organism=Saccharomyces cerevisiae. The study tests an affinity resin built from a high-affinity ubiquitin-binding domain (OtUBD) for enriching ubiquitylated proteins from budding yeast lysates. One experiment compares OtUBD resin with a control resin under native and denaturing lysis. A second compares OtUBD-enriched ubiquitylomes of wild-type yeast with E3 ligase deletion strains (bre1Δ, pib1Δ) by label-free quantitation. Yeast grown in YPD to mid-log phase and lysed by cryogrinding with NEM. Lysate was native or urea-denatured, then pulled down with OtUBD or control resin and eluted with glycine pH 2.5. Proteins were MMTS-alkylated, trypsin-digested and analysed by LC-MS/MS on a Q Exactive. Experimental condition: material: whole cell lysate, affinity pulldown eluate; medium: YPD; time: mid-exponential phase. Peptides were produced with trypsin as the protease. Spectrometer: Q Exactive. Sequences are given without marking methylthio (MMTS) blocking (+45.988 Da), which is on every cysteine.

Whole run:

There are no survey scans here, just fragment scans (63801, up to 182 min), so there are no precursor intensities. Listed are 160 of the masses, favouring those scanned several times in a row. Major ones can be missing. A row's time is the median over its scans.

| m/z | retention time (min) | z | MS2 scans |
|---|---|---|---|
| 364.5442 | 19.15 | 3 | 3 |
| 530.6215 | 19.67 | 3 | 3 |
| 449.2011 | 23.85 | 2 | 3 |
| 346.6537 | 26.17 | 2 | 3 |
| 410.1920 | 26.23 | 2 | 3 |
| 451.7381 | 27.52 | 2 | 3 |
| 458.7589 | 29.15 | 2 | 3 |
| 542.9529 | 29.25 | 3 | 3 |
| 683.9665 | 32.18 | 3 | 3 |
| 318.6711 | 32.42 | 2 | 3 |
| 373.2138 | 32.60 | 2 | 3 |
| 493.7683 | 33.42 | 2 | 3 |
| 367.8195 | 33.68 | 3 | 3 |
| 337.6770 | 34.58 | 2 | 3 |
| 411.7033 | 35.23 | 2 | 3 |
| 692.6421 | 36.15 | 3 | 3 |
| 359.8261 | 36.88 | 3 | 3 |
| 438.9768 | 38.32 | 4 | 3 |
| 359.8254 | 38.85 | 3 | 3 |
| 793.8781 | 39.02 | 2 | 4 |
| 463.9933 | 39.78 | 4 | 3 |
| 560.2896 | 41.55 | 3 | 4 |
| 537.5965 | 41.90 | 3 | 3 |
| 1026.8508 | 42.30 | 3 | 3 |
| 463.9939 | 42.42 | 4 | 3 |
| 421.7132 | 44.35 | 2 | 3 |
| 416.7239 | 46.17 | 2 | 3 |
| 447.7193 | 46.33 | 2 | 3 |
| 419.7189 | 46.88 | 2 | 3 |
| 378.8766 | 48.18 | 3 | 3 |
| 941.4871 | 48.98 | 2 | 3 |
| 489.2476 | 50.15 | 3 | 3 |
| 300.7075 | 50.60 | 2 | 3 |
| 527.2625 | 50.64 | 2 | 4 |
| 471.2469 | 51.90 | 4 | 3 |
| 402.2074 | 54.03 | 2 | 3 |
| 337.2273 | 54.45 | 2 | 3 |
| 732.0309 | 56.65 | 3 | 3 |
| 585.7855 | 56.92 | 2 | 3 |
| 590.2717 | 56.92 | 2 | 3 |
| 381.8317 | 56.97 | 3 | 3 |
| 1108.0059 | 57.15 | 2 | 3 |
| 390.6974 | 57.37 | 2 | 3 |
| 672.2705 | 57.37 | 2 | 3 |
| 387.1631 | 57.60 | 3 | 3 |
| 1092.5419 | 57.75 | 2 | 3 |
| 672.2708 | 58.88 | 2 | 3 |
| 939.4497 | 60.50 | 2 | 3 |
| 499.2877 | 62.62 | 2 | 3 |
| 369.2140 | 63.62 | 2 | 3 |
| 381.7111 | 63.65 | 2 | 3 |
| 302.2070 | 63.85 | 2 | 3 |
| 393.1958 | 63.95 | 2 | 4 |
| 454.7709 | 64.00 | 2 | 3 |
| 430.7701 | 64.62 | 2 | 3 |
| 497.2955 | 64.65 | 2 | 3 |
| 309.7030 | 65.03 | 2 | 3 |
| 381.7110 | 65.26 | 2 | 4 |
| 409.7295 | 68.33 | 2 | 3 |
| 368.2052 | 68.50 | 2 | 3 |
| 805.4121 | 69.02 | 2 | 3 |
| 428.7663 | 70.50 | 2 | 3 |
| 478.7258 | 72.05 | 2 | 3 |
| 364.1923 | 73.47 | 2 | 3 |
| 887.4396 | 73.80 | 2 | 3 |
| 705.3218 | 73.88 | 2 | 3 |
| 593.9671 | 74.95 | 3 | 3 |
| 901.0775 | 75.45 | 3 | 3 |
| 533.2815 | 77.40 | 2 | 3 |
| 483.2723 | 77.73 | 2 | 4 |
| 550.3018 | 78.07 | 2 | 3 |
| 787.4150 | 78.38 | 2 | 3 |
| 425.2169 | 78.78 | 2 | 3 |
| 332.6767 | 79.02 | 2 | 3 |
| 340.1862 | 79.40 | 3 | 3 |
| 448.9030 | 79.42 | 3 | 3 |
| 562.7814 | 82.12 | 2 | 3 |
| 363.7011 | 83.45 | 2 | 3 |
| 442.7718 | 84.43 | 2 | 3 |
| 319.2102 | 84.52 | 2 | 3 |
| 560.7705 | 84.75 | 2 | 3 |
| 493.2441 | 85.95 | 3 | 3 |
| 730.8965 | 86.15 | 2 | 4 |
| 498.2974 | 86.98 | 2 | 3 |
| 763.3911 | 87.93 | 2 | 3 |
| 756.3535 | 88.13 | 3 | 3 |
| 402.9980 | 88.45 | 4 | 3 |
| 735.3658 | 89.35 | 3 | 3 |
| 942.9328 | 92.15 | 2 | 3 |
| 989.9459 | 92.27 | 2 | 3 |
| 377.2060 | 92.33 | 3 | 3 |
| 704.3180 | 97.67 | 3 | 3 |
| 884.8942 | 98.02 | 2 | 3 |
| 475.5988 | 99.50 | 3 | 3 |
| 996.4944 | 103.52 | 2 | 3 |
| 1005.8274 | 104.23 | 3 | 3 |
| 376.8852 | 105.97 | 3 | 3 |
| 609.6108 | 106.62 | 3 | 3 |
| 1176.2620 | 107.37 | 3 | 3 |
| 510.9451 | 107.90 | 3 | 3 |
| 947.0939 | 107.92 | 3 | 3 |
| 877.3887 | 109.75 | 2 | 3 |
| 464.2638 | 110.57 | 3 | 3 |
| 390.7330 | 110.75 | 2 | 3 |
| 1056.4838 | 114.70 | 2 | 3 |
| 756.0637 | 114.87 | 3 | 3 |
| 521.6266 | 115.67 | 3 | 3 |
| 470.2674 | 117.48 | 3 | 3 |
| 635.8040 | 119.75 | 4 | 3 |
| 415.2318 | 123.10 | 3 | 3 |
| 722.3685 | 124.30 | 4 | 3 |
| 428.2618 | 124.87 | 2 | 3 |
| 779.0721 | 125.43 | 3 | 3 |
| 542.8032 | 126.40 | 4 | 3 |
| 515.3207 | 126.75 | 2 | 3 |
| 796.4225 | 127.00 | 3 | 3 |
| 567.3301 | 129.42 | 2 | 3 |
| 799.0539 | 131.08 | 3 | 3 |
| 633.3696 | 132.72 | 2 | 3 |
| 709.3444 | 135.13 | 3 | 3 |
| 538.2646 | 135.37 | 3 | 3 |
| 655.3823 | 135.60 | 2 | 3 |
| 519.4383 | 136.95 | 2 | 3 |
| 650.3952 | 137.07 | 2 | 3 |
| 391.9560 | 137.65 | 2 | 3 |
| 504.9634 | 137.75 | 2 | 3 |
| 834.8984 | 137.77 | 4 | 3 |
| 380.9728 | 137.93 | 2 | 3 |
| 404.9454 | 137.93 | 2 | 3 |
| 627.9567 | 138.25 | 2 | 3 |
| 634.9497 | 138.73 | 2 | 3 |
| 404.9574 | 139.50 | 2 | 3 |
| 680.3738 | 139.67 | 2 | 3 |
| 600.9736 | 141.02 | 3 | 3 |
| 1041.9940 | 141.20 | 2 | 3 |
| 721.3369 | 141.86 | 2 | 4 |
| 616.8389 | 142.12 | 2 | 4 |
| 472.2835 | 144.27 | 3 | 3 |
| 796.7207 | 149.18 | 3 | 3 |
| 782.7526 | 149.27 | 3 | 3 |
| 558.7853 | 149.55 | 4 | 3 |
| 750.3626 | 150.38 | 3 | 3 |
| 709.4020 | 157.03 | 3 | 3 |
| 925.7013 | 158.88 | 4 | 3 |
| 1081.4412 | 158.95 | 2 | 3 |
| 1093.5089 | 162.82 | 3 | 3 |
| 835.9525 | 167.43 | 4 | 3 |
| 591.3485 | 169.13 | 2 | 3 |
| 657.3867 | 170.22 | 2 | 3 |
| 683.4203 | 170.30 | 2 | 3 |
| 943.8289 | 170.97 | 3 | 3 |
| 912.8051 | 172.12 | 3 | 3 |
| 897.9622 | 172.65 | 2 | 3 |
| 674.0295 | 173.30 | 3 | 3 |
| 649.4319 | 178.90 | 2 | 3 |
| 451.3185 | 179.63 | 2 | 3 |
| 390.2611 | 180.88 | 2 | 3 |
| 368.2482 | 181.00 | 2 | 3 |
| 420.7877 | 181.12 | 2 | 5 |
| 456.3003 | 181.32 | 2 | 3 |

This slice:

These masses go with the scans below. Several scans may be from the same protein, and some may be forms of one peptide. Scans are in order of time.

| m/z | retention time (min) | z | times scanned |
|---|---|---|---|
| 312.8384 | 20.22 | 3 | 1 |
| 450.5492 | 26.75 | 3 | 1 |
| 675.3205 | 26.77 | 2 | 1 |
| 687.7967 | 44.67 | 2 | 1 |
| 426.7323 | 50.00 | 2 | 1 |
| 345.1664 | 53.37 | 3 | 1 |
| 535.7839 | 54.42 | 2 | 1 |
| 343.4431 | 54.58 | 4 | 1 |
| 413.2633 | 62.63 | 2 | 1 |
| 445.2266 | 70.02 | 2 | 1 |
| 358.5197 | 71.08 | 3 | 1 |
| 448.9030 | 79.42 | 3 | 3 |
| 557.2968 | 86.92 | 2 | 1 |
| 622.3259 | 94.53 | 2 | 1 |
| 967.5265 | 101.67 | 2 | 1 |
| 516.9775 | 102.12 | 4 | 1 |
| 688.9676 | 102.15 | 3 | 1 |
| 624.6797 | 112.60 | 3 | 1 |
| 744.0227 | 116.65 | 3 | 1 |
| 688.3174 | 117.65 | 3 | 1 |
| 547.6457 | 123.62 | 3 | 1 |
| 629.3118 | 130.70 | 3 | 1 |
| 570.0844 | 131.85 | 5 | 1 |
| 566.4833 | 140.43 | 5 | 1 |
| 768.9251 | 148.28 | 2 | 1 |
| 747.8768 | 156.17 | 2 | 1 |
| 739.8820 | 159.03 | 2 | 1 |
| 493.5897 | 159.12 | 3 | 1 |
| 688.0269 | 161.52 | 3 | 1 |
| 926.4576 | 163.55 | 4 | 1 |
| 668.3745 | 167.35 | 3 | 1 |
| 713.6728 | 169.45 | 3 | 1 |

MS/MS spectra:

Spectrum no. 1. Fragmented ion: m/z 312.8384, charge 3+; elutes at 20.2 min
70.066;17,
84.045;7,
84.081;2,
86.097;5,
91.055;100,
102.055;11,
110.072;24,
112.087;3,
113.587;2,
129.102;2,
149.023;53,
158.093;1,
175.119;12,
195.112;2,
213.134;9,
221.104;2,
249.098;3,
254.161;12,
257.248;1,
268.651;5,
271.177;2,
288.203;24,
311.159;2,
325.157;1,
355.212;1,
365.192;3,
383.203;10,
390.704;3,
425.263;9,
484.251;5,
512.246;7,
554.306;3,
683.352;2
Fragment ions: y(1) (175.12) | y(2) (288.20) | y(3) (425.26) | y(3)++ (213.13) | y(4) (554.31) | y(5) (683.35) | y(6)++ (390.70) | b(2) (254.16) | b(3) (383.20) | b(4) (512.25) | b(5)++ (325.16) | y(1)-NH3 (158.09) | y(2)-NH3 (271.18) | y(4)-H2O++ (268.65) | b(3)-H2O (365.19) | a(3) (355.21) | a(4) (484.25) | imm. P (70.07) | imm. E-H2O (84.05) | imm. L/I (86.10) | imm. E (102.06) | imm. H (110.07) | imm. R-NH3 (112.09)
Peptide candidates: {"RPEEHLR": "firm, 99%"}
Protein: rRNA biogenesis protein RRP5 (RRP5, Q05022)

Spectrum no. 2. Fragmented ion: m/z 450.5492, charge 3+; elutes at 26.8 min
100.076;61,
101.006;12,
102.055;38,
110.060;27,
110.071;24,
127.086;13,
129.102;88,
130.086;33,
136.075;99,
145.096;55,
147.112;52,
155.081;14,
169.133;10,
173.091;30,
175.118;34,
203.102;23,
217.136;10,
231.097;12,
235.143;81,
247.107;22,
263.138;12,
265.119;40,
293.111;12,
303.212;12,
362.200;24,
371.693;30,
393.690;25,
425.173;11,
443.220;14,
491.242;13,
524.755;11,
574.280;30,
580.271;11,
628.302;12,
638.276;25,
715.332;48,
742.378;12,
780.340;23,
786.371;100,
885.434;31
Fragment ions: y(1) (147.11) | y(3) (362.20) | y(4) (491.24) | y(5) (628.30) | y(6) (715.33) | y(7) (786.37) | y(7)++ (393.69) | y(8) (885.43) | y(8)++ (443.22) | y(9)++ (524.76) | b(2) (173.09) | y(1)-H2O (129.10) | y(1)-NH3 (130.09) | y(10)-H2O++ (580.27) | b(2)-H2O (155.08) | a(2) (145.10) | internal-TE-CO (203.10) | internal-TE (231.10) | internal-YV-CO (235.14) | internal-YV (263.14) | internal-EY-CO (265.12) | internal-EY (293.11) | internal-ASHE (425.17) | imm. E (102.06) | imm. H (110.07) | imm. Y (136.08)
Peptide candidates: {"ATEYVASHESQK": "firm, 99%"}
Protein: rRNA biogenesis protein RRP5 (RRP5, Q05022)

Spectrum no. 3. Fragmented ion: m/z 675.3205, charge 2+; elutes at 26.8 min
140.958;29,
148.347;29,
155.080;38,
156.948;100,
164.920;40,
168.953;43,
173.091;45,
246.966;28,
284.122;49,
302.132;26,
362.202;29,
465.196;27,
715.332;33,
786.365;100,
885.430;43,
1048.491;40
Same neutral mass as scan 2, at another charge and at about the same time. Recurring here: that scan's b(2), y(3), y(6), y(7) and y(8).
Fragment ions: y(3) (362.20) | y(6) (715.33) | y(7) (786.37) | y(8) (885.43) | y(9) (1048.49) | b(2) (173.09) | b(3) (302.13) | b(4) (465.20) | b(2)-H2O (155.08) | b(3)-H2O (284.12)
Peptide candidates: {"ATEYVASHESQK": "firm, 99%"}
Protein: rRNA biogenesis protein RRP5 (RRP5, Q05022)

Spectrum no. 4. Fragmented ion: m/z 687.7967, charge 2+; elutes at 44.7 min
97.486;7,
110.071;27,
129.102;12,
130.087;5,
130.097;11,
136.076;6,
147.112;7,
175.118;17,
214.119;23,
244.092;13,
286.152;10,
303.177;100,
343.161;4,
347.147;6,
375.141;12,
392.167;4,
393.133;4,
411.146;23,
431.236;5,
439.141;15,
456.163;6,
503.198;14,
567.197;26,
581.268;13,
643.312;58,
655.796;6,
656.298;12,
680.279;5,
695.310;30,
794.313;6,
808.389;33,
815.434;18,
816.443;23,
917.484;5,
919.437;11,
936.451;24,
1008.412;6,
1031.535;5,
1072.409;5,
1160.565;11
Fragment ions: y(1) (175.12) | y(2) (303.18) | y(4) (581.27) | y(5) (695.31) | y(6) (808.39) | y(7) (936.45) | b(4) (439.14) | b(5) (567.20) | b(6) (680.28) | b(7) (794.31) | b(9) (1072.41) | y(2)-NH3 (286.15) | y(7)-NH3 (919.44) | b(4)-CH4SO (375.14) | b(5)-CH4SO (503.20) | b(9)-CH4SO (1008.41) | a(4) (411.15) | prec-CH4SO++ (655.80) | internal-DQ (244.09) | imm. H (110.07) | imm. Y (136.08)
Peptide candidates: {"M[Oxidation]N[Ammonia-loss]GHQLNYDQR": "fair, 70%"}
Protein: Uncharacterized protein YMR160W (YMR160W, Q03823), if the peptide is right

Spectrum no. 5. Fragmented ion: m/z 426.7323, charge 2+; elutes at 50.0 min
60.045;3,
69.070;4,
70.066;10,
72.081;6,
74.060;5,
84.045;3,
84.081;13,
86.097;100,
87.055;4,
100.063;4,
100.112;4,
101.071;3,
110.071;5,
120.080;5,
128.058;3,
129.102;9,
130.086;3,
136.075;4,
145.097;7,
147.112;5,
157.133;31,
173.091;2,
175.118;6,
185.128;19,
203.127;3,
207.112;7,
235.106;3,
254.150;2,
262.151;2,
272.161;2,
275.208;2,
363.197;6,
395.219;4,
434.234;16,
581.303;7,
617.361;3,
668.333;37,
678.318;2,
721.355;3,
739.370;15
Fragment ions: y(1) (175.12) | y(2) (262.15) | y(3) (363.20) | y(4) (434.23) | y(5) (581.30) | y(6) (668.33) | y(7) (739.37) | b(2) (185.13) | b(3) (272.16) | y(7)-H2O (721.36) | b(3)-H2O (254.15) | a(2) (157.13) | internal-AT-CO (145.10) | internal-AT (173.09) | internal-SF-CO (207.11) | internal-SF (235.11) | imm. S (60.05) | imm. T (74.06) | imm. L/I (86.10) | imm. F (120.08)
Peptide candidates: {"IASFATSR": "firm, 99%"}
Protein: Uncharacterized protein YMR160W (YMR160W, Q03823)

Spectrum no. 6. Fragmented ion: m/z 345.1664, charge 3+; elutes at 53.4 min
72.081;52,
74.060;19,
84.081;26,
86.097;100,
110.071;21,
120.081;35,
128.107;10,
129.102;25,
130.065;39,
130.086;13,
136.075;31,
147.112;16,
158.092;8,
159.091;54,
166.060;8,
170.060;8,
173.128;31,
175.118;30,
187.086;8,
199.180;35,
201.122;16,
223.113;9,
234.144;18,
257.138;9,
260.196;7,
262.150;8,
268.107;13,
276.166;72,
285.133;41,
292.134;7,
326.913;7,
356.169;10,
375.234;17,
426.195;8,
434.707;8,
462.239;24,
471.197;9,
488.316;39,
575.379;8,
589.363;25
Fragment ions: y(1) (175.12) | y(2) (276.17) | b(2) (285.13) | b(3) (356.17) | b(4) (471.20) | y(1)-NH3 (158.09) | y(3)-NH3++ (223.11) | y(7)-H2O++ (434.71) | a(2) (257.14) | imm. T (74.06) | imm. H (110.07) | imm. F (120.08) | imm. W (159.09)
Peptide candidates: {"FHADTWTR": "firm, 99%"}
Protein: Oxygen-dependent coproporphyrinogen-III oxidase (HEM13, P11353)

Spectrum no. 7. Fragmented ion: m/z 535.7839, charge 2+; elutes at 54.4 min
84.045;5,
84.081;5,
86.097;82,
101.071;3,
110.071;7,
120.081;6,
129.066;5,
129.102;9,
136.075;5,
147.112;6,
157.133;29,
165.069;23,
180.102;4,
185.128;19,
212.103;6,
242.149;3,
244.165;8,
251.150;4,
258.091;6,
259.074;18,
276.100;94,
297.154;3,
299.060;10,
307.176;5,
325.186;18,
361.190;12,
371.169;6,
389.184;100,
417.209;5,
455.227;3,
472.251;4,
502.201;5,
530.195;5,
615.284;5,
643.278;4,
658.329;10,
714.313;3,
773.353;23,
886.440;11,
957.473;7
Fragment ions: y(1) (147.11) | y(2) (244.17) | y(5) (658.33) | y(6) (773.35) | y(7) (886.44) | y(8) (957.47) | b(2) (185.13) | y(1)-H2O (129.10) | a(2) (157.13) | internal-DYNH (530.20) | imm. K-NH3 (84.08) | imm. L/I (86.10) | imm. H (110.07) | imm. Y (136.08)
Peptide candidates: {"LAIDYNHPK": "firm, 99%"}
Protein: Uncharacterized protein YMR160W (YMR160W, Q03823)

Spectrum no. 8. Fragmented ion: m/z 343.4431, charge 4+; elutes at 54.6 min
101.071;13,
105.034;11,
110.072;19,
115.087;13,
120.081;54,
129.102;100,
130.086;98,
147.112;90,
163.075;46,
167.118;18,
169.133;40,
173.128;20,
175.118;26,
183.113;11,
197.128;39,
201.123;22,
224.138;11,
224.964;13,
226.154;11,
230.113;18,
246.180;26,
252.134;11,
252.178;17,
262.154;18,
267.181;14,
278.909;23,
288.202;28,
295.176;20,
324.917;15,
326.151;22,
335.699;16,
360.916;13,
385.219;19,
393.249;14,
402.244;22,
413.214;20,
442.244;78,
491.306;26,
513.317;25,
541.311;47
Fragment ions: y(1) (175.12) | y(2) (288.20) | y(3) (402.24) | y(3)-NH3 (385.22) | imm. Q (101.07)
Peptide candidates: {"KRDDQLNVNLR": "good, 90%"}
Protein: Putative glycosyltransferase HOC1 (HOC1, P47124)

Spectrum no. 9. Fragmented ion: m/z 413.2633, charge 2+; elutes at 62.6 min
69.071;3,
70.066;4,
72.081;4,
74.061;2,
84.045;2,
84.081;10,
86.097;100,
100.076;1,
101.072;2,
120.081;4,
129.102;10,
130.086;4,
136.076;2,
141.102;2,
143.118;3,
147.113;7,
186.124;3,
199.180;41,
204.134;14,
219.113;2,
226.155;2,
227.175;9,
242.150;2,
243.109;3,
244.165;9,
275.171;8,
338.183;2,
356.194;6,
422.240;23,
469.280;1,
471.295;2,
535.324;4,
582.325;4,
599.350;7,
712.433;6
Fragment ions: y(1) (147.11) | y(2) (244.17) | y(4) (471.30) | y(5) (599.35) | y(6) (712.43) | b(2) (227.18) | b(4) (469.28) | y(1)-H2O (129.10) | y(1)-NH3 (130.09) | y(2)-H2O (226.16) | y(5)-NH3 (582.33) | a(2) (199.18) | internal-LQ (242.15) | internal-QN (243.11) | internal-LQN (356.19) | imm. P (70.07) | imm. Q-NH3 (84.05) | imm. K-NH3 (84.08) | imm. L/I (86.10) | imm. Q (101.07)
Peptide candidates: {"ILQNLPK": "firm, 99%"}
Protein: Putative glycosyltransferase HOC1 (HOC1, P47124)

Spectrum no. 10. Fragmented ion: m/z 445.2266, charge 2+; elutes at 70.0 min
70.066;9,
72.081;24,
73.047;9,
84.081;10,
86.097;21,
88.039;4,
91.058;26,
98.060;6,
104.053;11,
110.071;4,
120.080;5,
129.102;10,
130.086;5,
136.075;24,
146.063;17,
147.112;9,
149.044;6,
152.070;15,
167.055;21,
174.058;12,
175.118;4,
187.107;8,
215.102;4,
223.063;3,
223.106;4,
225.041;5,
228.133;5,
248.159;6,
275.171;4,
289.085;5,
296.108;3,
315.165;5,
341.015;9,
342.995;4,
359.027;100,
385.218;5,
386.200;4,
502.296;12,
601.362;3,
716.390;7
Fragment ions: y(1) (147.11) | y(2) (275.17) | y(4) (502.30) | y(5) (601.36) | y(6) (716.39) | b(1) (174.06) | b(2) (289.09) | y(1)-H2O (129.10) | y(1)-NH3 (130.09) | y(3)-H2O (385.22) | y(3)-NH3 (386.20) | a(1) (146.06) | imm. V (72.08) | imm. K-NH3 (84.08) | imm. D (88.04) | imm. M (104.05)
Peptide candidates: {"[Acetyl]-MDVVQQK": "firm, 99%"}
Protein: Uncharacterized protein YMR160W (YMR160W, Q03823)

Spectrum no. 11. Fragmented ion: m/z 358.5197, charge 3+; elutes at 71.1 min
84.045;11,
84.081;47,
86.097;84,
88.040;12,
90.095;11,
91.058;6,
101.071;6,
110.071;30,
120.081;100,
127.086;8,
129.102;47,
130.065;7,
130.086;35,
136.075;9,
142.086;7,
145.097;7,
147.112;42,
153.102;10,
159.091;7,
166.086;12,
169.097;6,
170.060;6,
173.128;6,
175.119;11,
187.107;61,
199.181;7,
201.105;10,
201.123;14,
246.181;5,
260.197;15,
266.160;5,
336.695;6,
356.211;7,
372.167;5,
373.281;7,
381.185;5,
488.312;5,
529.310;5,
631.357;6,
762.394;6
Fragment ions: y(1) (147.11) | y(2) (260.20) | y(5) (631.36) | y(6) (762.39) | y(1)-H2O (129.10) | y(1)-NH3 (130.09) | a(1) (88.04) | a(2) (187.11) | internal-HAY (372.17) | imm. K-NH3 (84.08) | imm. L/I (86.10) | imm. H (110.07) | imm. Y (136.08)
Peptide candidates: {"DVPMHAYIK": "firm, 99%"}
Protein: rRNA biogenesis protein RRP5 (RRP5, Q05022)

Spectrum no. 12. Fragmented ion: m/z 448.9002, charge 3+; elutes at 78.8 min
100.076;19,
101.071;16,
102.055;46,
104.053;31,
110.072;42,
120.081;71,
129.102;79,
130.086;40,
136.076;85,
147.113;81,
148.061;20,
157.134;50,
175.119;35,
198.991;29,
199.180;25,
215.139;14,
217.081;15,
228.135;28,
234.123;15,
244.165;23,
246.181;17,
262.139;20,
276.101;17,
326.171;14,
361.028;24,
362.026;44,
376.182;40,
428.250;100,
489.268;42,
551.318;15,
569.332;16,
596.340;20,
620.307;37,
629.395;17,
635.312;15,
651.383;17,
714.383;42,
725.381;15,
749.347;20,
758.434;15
Fragment ions: y(1) (147.11) | y(2) (262.14) | y(3) (376.18) | y(4) (489.27) | y(5) (620.31) | y(6) (749.35) | b(4) (428.25) | b(6) (596.34) | b(7) (725.38) | y(1)-H2O (129.10) | y(1)-NH3 (130.09) | internal-DLP (326.17) | imm. E (102.06) | imm. M (104.05)
Peptide candidates: {"KADLPAEMLNDK": "firm, 99%"}
Protein: Hypoxanthine-guanine phosphoribosyltransferase (HPT1, Q04178)

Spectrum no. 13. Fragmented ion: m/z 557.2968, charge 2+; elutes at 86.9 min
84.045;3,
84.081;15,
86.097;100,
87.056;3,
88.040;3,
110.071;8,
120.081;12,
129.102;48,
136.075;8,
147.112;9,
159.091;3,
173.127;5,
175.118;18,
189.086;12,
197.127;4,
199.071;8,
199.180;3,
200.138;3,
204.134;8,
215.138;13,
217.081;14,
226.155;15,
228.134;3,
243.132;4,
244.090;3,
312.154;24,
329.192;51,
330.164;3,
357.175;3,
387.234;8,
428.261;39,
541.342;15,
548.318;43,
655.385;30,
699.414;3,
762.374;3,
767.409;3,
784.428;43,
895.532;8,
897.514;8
Fragment ions: y(1) (175.12) | y(3) (329.19) | y(4) (428.26) | y(5) (541.34) | y(6) (655.39) | y(7) (784.43) | y(8) (897.51) | b(2) (217.08) | b(3) (330.16) | y(7)-NH3 (767.41) | b(2)-H2O (199.07) | b(3)-H2O (312.15) | a(1) (88.04) | a(2) (189.09) | internal-VP (197.13) | internal-NI-CO (200.14) | internal-TI (215.14) | internal-NI (228.13) | internal-IE (243.13) | internal-EN (244.09) | internal-IEN (357.18) | imm. E-H2O (84.05) | imm. L/I (86.10) | imm. N (87.06)
Peptide candidates: {"DTIENIVPGR": "firm, 99%"}
Protein: rRNA biogenesis protein RRP5 (RRP5, Q05022)

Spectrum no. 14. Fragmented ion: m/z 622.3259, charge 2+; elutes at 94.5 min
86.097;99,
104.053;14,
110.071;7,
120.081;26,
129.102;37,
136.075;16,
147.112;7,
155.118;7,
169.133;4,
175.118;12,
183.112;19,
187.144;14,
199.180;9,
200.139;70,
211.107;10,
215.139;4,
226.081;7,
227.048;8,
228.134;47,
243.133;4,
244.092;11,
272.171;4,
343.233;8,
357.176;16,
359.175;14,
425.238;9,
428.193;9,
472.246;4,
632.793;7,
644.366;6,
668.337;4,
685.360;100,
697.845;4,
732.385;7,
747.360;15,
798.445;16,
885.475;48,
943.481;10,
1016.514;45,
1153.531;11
Fragment ions: y(1) (175.12) | y(2) (272.17) | y(6) (685.36) | y(7) (798.45) | y(8) (885.48) | y(9) (1016.51) | b(2) (228.13) | b(3) (359.18) | y(6)-NH3 (668.34) | b(2)-NH3 (211.11) | b(4)-H2O (428.19) | a(2) (200.14) | imm. L/I (86.10) | imm. M (104.05)
Peptide candidates: {"NLMSLPTNTPR": "firm, 99%"}
Protein: Vacuolar basic amino acid transporter VSB1 (VSB1, P53273)

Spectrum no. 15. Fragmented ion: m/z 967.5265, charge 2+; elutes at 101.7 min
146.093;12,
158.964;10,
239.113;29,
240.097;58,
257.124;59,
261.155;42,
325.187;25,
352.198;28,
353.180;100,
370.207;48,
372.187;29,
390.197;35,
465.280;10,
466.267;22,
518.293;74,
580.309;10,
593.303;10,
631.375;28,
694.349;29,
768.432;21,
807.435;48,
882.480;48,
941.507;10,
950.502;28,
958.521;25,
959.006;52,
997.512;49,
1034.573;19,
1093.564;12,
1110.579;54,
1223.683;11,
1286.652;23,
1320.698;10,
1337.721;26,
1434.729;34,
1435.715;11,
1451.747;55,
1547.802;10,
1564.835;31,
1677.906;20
Fragment ions: no assignments
Peptide candidates: no confident match

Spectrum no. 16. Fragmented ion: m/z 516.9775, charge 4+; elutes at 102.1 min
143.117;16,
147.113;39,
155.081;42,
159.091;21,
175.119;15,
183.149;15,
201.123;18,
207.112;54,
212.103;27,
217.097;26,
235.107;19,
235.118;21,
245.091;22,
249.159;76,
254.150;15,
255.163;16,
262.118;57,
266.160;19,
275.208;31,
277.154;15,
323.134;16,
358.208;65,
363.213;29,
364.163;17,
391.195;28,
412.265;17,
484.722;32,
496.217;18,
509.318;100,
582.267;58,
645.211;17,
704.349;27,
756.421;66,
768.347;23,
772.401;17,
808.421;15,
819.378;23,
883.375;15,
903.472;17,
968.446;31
Fragment ions: y(1) (147.11) | y(2) (275.21) | y(3) (412.27) | y(4) (509.32) | y(4)++ (255.16) | y(8) (968.45) | y(8)++ (484.72) | b(2) (235.11) | b(4) (496.22) | b(5) (645.21) | b(2)-H2O (217.10) | b(3)-H2O (364.16) | a(2) (207.11) | internal-PHK (363.21)
Peptide candidates: {"FSFNCPNQIDNDDPHKK": "firm, 99%"}
Protein: Putative glycosyltransferase HOC1 (HOC1, P47124)

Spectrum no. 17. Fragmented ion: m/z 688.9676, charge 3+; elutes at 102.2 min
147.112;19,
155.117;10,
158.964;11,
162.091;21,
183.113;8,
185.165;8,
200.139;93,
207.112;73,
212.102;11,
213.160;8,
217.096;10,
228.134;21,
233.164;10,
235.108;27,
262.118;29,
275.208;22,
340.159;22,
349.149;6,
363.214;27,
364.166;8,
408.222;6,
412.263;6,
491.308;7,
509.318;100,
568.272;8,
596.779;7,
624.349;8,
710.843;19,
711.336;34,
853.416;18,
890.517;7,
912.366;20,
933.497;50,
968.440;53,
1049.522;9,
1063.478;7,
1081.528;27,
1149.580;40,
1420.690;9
Same neutral mass as scan 16, in a different charge state and at about the same time. Shared peaks include scan 16's b(2), y(1), y(2), y(3), y(4) and y(8).
Fragment ions: y(1) (147.11) | y(2) (275.21) | y(3) (412.26) | y(4) (509.32) | y(5) (624.35) | y(7) (853.42) | y(8) (968.44) | y(9) (1081.53) | y(12) (1420.69) | y(12)++ (710.84) | b(2) (235.11) | y(4)-H2O (491.31) | y(10)-NH3++ (596.78) | b(2)-H2O (217.10) | b(3)-H2O (364.17) | a(2) (207.11) | internal-PN (212.10) | internal-FN (262.12) | internal-PNQ (340.16) | internal-SFN (349.15) | internal-PHK (363.21) | internal-PNQID (568.27)
Peptide candidates: {"FSFNCPNQIDNDDPHKK": "firm, 99%"}
Protein: Putative glycosyltransferase HOC1 (HOC1, P47124)

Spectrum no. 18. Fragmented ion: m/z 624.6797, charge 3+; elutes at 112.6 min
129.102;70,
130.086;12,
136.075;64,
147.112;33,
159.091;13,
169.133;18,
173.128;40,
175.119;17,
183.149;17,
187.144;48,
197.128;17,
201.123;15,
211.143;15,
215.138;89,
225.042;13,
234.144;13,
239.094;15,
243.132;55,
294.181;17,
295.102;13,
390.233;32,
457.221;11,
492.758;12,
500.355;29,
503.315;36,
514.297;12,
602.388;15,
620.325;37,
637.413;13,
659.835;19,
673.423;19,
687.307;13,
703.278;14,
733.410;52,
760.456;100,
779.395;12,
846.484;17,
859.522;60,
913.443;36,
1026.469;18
Fragment ions: y(1) (147.11) | y(4) (390.23) | y(5) (503.32) | y(6) (602.39) | y(7) (673.42) | y(8) (760.46) | y(9) (859.52) | b(2) (243.13) | b(8) (913.44) | b(8)++ (457.22) | y(1)-H2O (129.10) | y(1)-NH3 (130.09) | a(2) (215.14)
Peptide candidates: {"LEEGKQNNVVSAVIAATK at M+1": "firm, 99%"}
Protein: Vacuolar basic amino acid transporter VSB1 (VSB1, P53273)

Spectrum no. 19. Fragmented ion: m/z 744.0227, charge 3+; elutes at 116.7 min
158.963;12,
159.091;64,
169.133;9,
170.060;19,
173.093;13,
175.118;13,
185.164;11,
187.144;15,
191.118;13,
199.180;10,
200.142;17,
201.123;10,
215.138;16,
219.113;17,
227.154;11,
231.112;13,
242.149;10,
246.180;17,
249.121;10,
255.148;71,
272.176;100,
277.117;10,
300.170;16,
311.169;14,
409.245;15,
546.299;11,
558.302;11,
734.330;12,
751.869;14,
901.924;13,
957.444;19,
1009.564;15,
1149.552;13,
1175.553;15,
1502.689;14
Fragment ions: y(2) (246.18) | y(3) (409.25) | y(8) (1009.56) | y(15)++ (901.92) | b(2) (300.17) | y(16)-NH3++ (957.44) | a(2) (272.18) | imm. W (159.09)
Peptide candidates: {"WLQFEESEGDEKTIEYVK": "good, 90%"}
Protein: rRNA biogenesis protein RRP5 (RRP5, Q05022)

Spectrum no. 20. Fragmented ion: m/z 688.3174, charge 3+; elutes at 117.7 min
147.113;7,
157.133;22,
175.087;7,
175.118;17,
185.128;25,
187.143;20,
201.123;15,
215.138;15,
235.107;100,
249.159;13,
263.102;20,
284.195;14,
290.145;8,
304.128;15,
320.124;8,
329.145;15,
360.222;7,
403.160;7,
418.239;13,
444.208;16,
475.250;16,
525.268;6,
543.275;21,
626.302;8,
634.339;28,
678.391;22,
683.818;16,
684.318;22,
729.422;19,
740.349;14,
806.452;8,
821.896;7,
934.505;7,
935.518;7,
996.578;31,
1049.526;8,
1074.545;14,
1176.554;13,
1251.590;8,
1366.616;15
Fragment ions: y(1) (175.12) | y(2) (290.15) | y(3) (418.24) | y(5) (678.39) | y(6) (806.45) | y(7) (934.51) | y(8) (1049.53) | y(8)++ (525.27) | y(10) (1251.59) | y(10)++ (626.30) | y(11) (1366.62) | y(11)++ (683.82) | y(12)++ (740.35) | y(13)++ (821.90) | b(2) (263.10) | b(3) (320.12) | b(4)-H2O (403.16) | a(2) (235.11) | y(11)++ M+1 (684.32)
Peptide candidates: {"DFGTYLDSDDQQFIKDR": "firm, 99%"}
Protein: Protein SSH4 (SSH4, P32343)

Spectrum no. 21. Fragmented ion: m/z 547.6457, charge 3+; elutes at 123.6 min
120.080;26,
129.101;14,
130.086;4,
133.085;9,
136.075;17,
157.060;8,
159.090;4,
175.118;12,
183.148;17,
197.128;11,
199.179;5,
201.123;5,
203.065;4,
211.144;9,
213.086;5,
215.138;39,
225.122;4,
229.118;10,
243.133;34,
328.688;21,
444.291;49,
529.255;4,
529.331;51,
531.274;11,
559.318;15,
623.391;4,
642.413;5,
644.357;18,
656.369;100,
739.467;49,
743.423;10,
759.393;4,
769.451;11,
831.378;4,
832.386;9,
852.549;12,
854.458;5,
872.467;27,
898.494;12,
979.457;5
Fragment ions: y(1) (175.12) | y(4) (444.29) | y(5) (559.32) | y(6) (656.37) | y(6)++ (328.69) | y(7) (769.45) | y(8) (898.49) | b(5) (531.27) | b(6) (644.36) | b(7) (743.42) | b(8) (872.47) | b(8)-H2O (854.46) | internal-IP-CO (183.15) | internal-VE-CO (201.12) | internal-DS (203.07) | internal-IP (211.14) | internal-PD (213.09) | internal-EI-CO (215.14) | internal-EI-H2O (225.12) | internal-VE (229.12) | internal-EI (243.13)
Peptide candidates: {"TKDSVIVEIPDVGLR": "firm, 99%"}
Protein: rRNA biogenesis protein RRP5 (RRP5, Q05022)

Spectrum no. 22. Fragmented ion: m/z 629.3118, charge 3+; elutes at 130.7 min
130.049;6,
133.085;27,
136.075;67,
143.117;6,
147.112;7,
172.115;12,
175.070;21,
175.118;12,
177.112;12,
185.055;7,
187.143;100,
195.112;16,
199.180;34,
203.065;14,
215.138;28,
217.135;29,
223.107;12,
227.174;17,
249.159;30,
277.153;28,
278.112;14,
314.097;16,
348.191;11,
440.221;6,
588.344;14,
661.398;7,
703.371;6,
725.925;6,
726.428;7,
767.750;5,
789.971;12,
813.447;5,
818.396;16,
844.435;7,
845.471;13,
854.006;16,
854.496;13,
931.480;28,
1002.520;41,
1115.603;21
Fragment ions: y(1) (147.11) | y(5) (588.34) | y(6) (703.37) | y(7) (818.40) | y(8) (931.48) | y(9) (1002.52) | y(10) (1115.60) | b(2) (203.07) | b(2)-H2O (185.06) | b(3)-H2O (314.10) | a(2) (175.07) | internal-YLA (348.19) | imm. Y (136.08)
Peptide candidates: {"DSEYLYLALDDDRLGK": "firm, 99%"}
Protein: rRNA biogenesis protein RRP5 (RRP5, Q05022)

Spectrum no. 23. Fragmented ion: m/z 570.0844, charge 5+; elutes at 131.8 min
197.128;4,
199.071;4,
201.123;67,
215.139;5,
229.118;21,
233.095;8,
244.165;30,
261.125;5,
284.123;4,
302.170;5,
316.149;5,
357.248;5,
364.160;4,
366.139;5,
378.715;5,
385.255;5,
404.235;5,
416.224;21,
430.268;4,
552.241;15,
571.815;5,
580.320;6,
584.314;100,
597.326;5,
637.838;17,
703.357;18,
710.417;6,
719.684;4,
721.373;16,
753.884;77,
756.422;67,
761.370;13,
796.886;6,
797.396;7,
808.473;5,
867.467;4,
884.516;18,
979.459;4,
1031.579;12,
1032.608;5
Fragment ions: y(4) (416.22) | y(6) (584.31) | y(7) (721.37) | y(13)++ (761.37) | y(14)++ (796.89) | b(2) (229.12) | b(3) (316.15) | y(7)-H2O (703.36) | a(2) (201.12) | internal-LM[Oxidation] (261.13) | internal-PEH (364.16)
Peptide candidates: {"VESILM[Oxidation]SLPEHASWLYNHHPAPGSR at M+2": "good, 90%"}
Protein: Oxygen-dependent coproporphyrinogen-III oxidase (HEM13, P11353)

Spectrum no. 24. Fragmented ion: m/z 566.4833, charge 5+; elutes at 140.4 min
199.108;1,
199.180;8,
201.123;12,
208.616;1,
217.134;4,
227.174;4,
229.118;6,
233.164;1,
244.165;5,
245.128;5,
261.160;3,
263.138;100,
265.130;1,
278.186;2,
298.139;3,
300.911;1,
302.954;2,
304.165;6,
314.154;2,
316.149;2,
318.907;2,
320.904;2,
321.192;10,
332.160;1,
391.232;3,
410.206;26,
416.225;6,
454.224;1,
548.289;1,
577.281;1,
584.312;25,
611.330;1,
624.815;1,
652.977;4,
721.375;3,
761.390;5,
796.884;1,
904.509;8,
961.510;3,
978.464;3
Fragment ions: y(4) (416.23) | y(4)++ (208.62) | y(6) (584.31) | y(7) (721.38) | y(11)++ (624.82) | y(14)++ (796.88) | y(15)+++ (577.28) | y(17)++ (978.46) | b(2) (229.12) | b(3) (316.15) | y(2)-NH3 (245.13) | b(3)-H2O (298.14) | a(2) (201.12) | internal-LMS-H2O (314.15) | internal-LMS (332.16)
Peptide candidates: {"VESILMSLPEHASWLYNHHPAPGSR": "good, 90%"}
Protein: Oxygen-dependent coproporphyrinogen-III oxidase (HEM13, P11353)

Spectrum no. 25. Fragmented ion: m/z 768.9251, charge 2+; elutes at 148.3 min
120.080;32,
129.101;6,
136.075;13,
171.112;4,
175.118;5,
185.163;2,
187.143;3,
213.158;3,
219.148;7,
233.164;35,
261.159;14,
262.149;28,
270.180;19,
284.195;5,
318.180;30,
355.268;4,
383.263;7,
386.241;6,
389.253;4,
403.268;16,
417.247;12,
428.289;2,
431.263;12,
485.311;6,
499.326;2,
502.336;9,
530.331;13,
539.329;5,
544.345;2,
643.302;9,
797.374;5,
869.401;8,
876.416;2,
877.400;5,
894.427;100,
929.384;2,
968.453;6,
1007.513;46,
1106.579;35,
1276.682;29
Fragment ions: y(1) (175.12) | y(2) (262.15) | y(7) (797.37) | y(8) (894.43) | y(9) (1007.51) | y(10) (1106.58) | y(12) (1276.68) | b(2) (261.16) | b(3) (318.18) | b(4) (431.26) | b(5) (530.33) | y(8)-H2O (876.42) | y(8)-NH3 (877.40) | a(2) (233.16) | a(4) (403.27) | a(5) (502.34) | internal-IG (171.11) | internal-LV-CO (185.16) | internal-LV (213.16) | internal-GLV (270.18) | internal-IGL (284.20) | internal-IGLV (383.26) | imm. F (120.08) | imm. Y (136.08)
Peptide candidates: {"FIGLVLPSYAVDSR": "firm, 99%"}
Protein: rRNA biogenesis protein RRP5 (RRP5, Q05022)

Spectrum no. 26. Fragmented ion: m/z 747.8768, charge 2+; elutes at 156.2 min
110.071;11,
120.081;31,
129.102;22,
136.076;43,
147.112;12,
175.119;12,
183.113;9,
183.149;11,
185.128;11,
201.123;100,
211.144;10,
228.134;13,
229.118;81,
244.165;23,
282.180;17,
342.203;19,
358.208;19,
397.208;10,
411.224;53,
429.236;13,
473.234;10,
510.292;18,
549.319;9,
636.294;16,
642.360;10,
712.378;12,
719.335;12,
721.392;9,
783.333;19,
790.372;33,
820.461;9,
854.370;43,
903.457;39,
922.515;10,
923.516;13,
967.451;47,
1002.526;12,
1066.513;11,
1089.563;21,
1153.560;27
Fragment ions: y(1) (147.11) | y(2) (244.17) | y(3) (358.21) | y(4) (473.23) | y(5) (636.29) | y(6) (783.33) | y(7) (854.37) | y(8) (967.45) | y(9) (1066.51) | y(10) (1153.56) | b(2) (229.12) | b(3) (342.20) | b(4) (429.24) | y(1)-H2O (129.10) | y(6)-CH4SO (719.34) | y(7)-CH4SO (790.37) | y(8)-CH4SO (903.46) | y(9)-CH4SO (1002.53) | b(4)-H2O (411.22) | b(5)-H2O (510.29) | a(2) (201.12) | internal-LA (185.13) | imm. Y (136.08)
Peptide candidates: {"DILSVLAM[Oxidation]YDNPK": "firm, 99%"}
Protein: Uncharacterized protein YMR160W (YMR160W, Q03823)

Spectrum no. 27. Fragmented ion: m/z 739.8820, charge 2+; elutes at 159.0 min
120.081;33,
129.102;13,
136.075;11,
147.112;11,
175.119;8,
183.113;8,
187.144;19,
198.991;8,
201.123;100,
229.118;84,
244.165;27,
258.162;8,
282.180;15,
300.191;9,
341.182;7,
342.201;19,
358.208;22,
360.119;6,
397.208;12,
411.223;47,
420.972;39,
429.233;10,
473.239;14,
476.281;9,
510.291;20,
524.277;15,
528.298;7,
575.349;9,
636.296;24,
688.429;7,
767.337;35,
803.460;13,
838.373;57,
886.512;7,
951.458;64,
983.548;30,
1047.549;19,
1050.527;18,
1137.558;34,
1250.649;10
Against scan 26, this peptide measures about 15.99 Da lighter. Shared peaks include scan 26's b(2), b(3), b(4), y(1), y(2), y(3), y(4) and y(5). Moved by the same mass: scan 26's y(6) to 767.34, y(7) to 838.37, y(8) to 951.46, y(9) to 1050.53, y(10) to 1137.56.
Fragment ions: y(1) (147.11) | y(2) (244.17) | y(3) (358.21) | y(4) (473.24) | y(5) (636.30) | y(6) (767.34) | y(7) (838.37) | y(8) (951.46) | y(9) (1050.53) | y(10) (1137.56) | y(11) (1250.65) | b(2) (229.12) | b(3) (342.20) | b(4) (429.23) | b(5) (528.30) | y(1)-H2O (129.10) | y(3)-NH3 (341.18) | b(4)-H2O (411.22) | b(5)-H2O (510.29) | a(2) (201.12) | internal-LSV-H2O (282.18) | internal-LSV (300.19) | imm. Y (136.08)
Peptide candidates: {"DILSVLAMYDNPK": "firm, 99%"}
Protein: Uncharacterized protein YMR160W (YMR160W, Q03823)

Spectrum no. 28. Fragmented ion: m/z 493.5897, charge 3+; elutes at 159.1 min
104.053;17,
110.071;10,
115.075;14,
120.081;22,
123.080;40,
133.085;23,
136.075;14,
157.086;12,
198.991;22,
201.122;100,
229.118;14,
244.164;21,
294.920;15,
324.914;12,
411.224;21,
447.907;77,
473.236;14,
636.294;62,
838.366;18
Same neutral mass as scan 27, at another charge and at about the same time. Recurring here: scan 27's b(2), y(2), y(4), y(5) and y(7).
Fragment ions: y(2) (244.16) | y(4) (473.24) | y(5) (636.29) | y(7) (838.37) | b(2) (229.12) | b(4)-H2O (411.22) | a(2) (201.12) | imm. M (104.05) | imm. Y (136.08)
Peptide candidates: {"DILSVLAMYDNPK": "good, 90%"}
Protein: Uncharacterized protein YMR160W (YMR160W, Q03823)

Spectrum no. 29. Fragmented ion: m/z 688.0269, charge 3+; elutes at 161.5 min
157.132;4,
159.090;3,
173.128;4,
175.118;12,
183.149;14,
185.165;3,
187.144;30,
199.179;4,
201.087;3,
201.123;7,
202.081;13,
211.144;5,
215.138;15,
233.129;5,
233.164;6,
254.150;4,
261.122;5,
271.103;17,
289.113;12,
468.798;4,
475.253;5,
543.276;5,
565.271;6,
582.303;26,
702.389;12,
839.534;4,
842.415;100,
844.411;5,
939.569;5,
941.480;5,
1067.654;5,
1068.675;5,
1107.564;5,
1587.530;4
Fragment ions: y(1) (175.12) | y(4) (582.30) | y(6) (842.42) | y(7) (941.48) | b(2) (202.08) | b(3) (289.11) | y(4)-NH3 (565.27) | b(3)-H2O (271.10) | internal-SI-CO (173.13) | internal-LT-CO (187.14) | internal-SI (201.12) | internal-LT (215.14) | internal-PY-CO (233.13) | internal-PY (261.12)
Peptide candidates: {"SNSIFSIGLTTVPYPYFR": "good, 90%"}
Protein: Protein SSH4 (SSH4, P32343)

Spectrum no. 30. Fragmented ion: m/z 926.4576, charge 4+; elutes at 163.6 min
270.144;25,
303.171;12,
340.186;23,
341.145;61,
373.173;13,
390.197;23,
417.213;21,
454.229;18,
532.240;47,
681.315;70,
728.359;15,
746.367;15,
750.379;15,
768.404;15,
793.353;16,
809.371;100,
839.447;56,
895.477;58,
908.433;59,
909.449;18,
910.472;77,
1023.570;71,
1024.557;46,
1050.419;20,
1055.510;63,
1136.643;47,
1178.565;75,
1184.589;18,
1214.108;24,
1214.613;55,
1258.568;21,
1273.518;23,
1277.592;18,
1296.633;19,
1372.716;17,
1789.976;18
Fragment ions: y(3) (390.20) | y(5) (681.32) | y(6) (809.37) | y(7) (908.43) | y(8) (1055.51) | y(10) (1296.63) | y(20)++ (1214.11) | b(11) (1050.42) | y(3)-NH3 (373.17) | b(13)-H2O (1258.57) | internal-LPE (340.19) | internal-PEN (341.15) | internal-LPEN (454.23) | y(20)++ M+1 (1214.61)
Peptide candidates: {"EGESLGSSSESLLPENISTVKDFLQFVQYQNEK": "good, 90%"}
Protein: Uncharacterized protein YMR160W (YMR160W, Q03823)

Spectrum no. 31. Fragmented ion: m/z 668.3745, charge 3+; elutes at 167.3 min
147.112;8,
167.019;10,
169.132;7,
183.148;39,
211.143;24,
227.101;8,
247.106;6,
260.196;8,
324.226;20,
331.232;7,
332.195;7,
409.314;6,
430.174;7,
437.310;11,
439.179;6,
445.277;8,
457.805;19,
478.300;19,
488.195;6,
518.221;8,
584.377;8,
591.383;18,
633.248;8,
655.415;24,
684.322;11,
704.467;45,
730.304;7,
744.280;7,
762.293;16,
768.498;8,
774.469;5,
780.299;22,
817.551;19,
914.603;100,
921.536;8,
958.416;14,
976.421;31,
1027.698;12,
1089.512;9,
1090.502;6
Fragment ions: y(1) (147.11) | y(2) (260.20) | y(3) (331.23) | y(4) (478.30) | y(5) (591.38) | y(6) (704.47) | y(7) (817.55) | y(8) (914.60) | y(8)++ (457.81) | b(6) (780.30) | b(7)++ (439.18) | b(8) (976.42) | b(9) (1089.51) | b(4)-H2O (518.22) | b(5)-H2O (633.25) | b(6)-H2O (762.29) | b(7)-H2O++ (430.17) | b(8)-H2O (958.42) | internal-LP-CO (183.15) | internal-LP (211.14) | internal-EP (227.10) | internal-LPI (324.23) | internal-LFA (332.20) | internal-LPIL (437.31) | internal-LLFA (445.28) | internal-KDDE (488.20) | internal-PILLF (584.38) | internal-PILLFA (655.42)
Peptide candidates: {"EYKDDEPVLPILLFALK": "firm, 99%"}
Protein: Vacuolar basic amino acid transporter VSB1 (VSB1, P53273)

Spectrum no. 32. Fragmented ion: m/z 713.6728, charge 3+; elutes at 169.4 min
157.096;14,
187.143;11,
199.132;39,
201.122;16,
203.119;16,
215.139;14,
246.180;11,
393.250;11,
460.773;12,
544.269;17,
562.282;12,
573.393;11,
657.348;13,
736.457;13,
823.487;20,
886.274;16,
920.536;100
Fragment ions: y(2) (246.18) | y(5) (573.39) | y(6) (736.46) | y(7) (823.49) | y(8) (920.54) | y(8)++ (460.77) | b(7) (886.27) | a(2) (203.12) | internal-LT-CO (187.14) | internal-LT (215.14) | internal-PSYLT (562.28)
Peptide candidates: {"MVEDCFDAFLPSYLTIVK at M+2": "good, 90%"}
Protein: Oxygen-dependent coproporphyrinogen-III oxidase (HEM13, P11353)

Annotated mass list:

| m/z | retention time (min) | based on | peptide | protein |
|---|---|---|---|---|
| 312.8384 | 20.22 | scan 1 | RPEEHLR | RRP5 |
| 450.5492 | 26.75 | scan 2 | ATEYVASHESQK | RRP5 |
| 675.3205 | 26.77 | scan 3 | ATEYVASHESQK | RRP5 |
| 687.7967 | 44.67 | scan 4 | M[Oxidation]N[Ammonia-loss]GHQLNYDQR (uncertain) | YMR160W, if the peptide is right |
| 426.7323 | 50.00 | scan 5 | IASFATSR | YMR160W |
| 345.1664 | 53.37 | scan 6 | FHADTWTR | HEM13 |
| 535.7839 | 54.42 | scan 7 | LAIDYNHPK | YMR160W |
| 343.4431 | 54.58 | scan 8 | KRDDQLNVNLR | HOC1 |
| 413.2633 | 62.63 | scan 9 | ILQNLPK | HOC1 |
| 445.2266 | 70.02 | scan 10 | [Acetyl]-MDVVQQK | YMR160W |
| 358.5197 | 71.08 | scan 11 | DVPMHAYIK | RRP5 |
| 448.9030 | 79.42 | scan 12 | KADLPAEMLNDK | HPT1 |
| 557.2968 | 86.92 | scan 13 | DTIENIVPGR | RRP5 |
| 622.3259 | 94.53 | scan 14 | NLMSLPTNTPR | VSB1 |
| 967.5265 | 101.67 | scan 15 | not assigned | - |
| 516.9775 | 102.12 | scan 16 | FSFNCPNQIDNDDPHKK | HOC1 |
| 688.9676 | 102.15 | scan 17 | FSFNCPNQIDNDDPHKK | HOC1 |
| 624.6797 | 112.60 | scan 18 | LEEGKQNNVVSAVIAATK at M+1 | VSB1 |
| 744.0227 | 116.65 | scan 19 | WLQFEESEGDEKTIEYVK | RRP5 |
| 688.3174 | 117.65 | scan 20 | DFGTYLDSDDQQFIKDR | SSH4 |
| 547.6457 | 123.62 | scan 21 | TKDSVIVEIPDVGLR | RRP5 |
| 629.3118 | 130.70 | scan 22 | DSEYLYLALDDDRLGK | RRP5 |
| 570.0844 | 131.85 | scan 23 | VESILM[Oxidation]SLPEHASWLYNHHPAPGSR at M+2 | HEM13 |
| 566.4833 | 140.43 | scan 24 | VESILMSLPEHASWLYNHHPAPGSR | HEM13 |
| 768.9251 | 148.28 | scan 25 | FIGLVLPSYAVDSR | RRP5 |
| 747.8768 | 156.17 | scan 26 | DILSVLAM[Oxidation]YDNPK | YMR160W |
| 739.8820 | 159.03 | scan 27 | DILSVLAMYDNPK | YMR160W |
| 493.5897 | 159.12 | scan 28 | DILSVLAMYDNPK | YMR160W |
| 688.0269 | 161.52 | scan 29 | SNSIFSIGLTTVPYPYFR | SSH4 |
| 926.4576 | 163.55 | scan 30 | EGESLGSSSESLLPENISTVKDFLQFVQYQNEK | YMR160W |
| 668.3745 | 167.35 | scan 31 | EYKDDEPVLPILLFALK | VSB1 |
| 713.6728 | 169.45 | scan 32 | MVEDCFDAFLPSYLTIVK at M+2 | HEM13 |

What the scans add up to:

- Scans 1, 2, 3, 11, 13, 19, 21, 22 and 25: 8 peptides of rRNA biogenesis protein RRP5 (RRP5, Q05022). These scans cover residues 444-459, 646-652, 687-696, 707-721, 794-802, 817-830, 1695-1712 and 1715-1726 of its 1729 residues.
- Scans 5, 7, 10, 26, 27, 28 and 30: 5 peptides of Uncharacterized protein YMR160W (YMR160W, Q03823). These scans cover residues 1-7, 90-97, 485-493, 625-657 and 795-807 of its 816 residues. Scan 4 may belong here too.
- Scans 6, 23, 24 and 32: 3 peptides of Oxygen-dependent coproporphyrinogen-III oxidase (HEM13, P11353). These scans cover residues 39-46, 227-244 and 288-312 of its 328 residues.
- Scans 8, 9, 16 and 17: 3 peptides of Putative glycosyltransferase HOC1 (HOC1, P47124). These scans cover residues 44-50, 292-302 and 359-375 of its 396 residues.
- Scans 14, 18 and 31: 3 peptides of Vacuolar basic amino acid transporter VSB1 (VSB1, P53273). These scans cover residues 800-817, 839-849 and 874-890 of its 1036 residues.
- Scans 20 and 29: 2 peptides of Protein SSH4 (SSH4, P32343). These scans cover residues 157-173 and 244-261 of its 579 residues.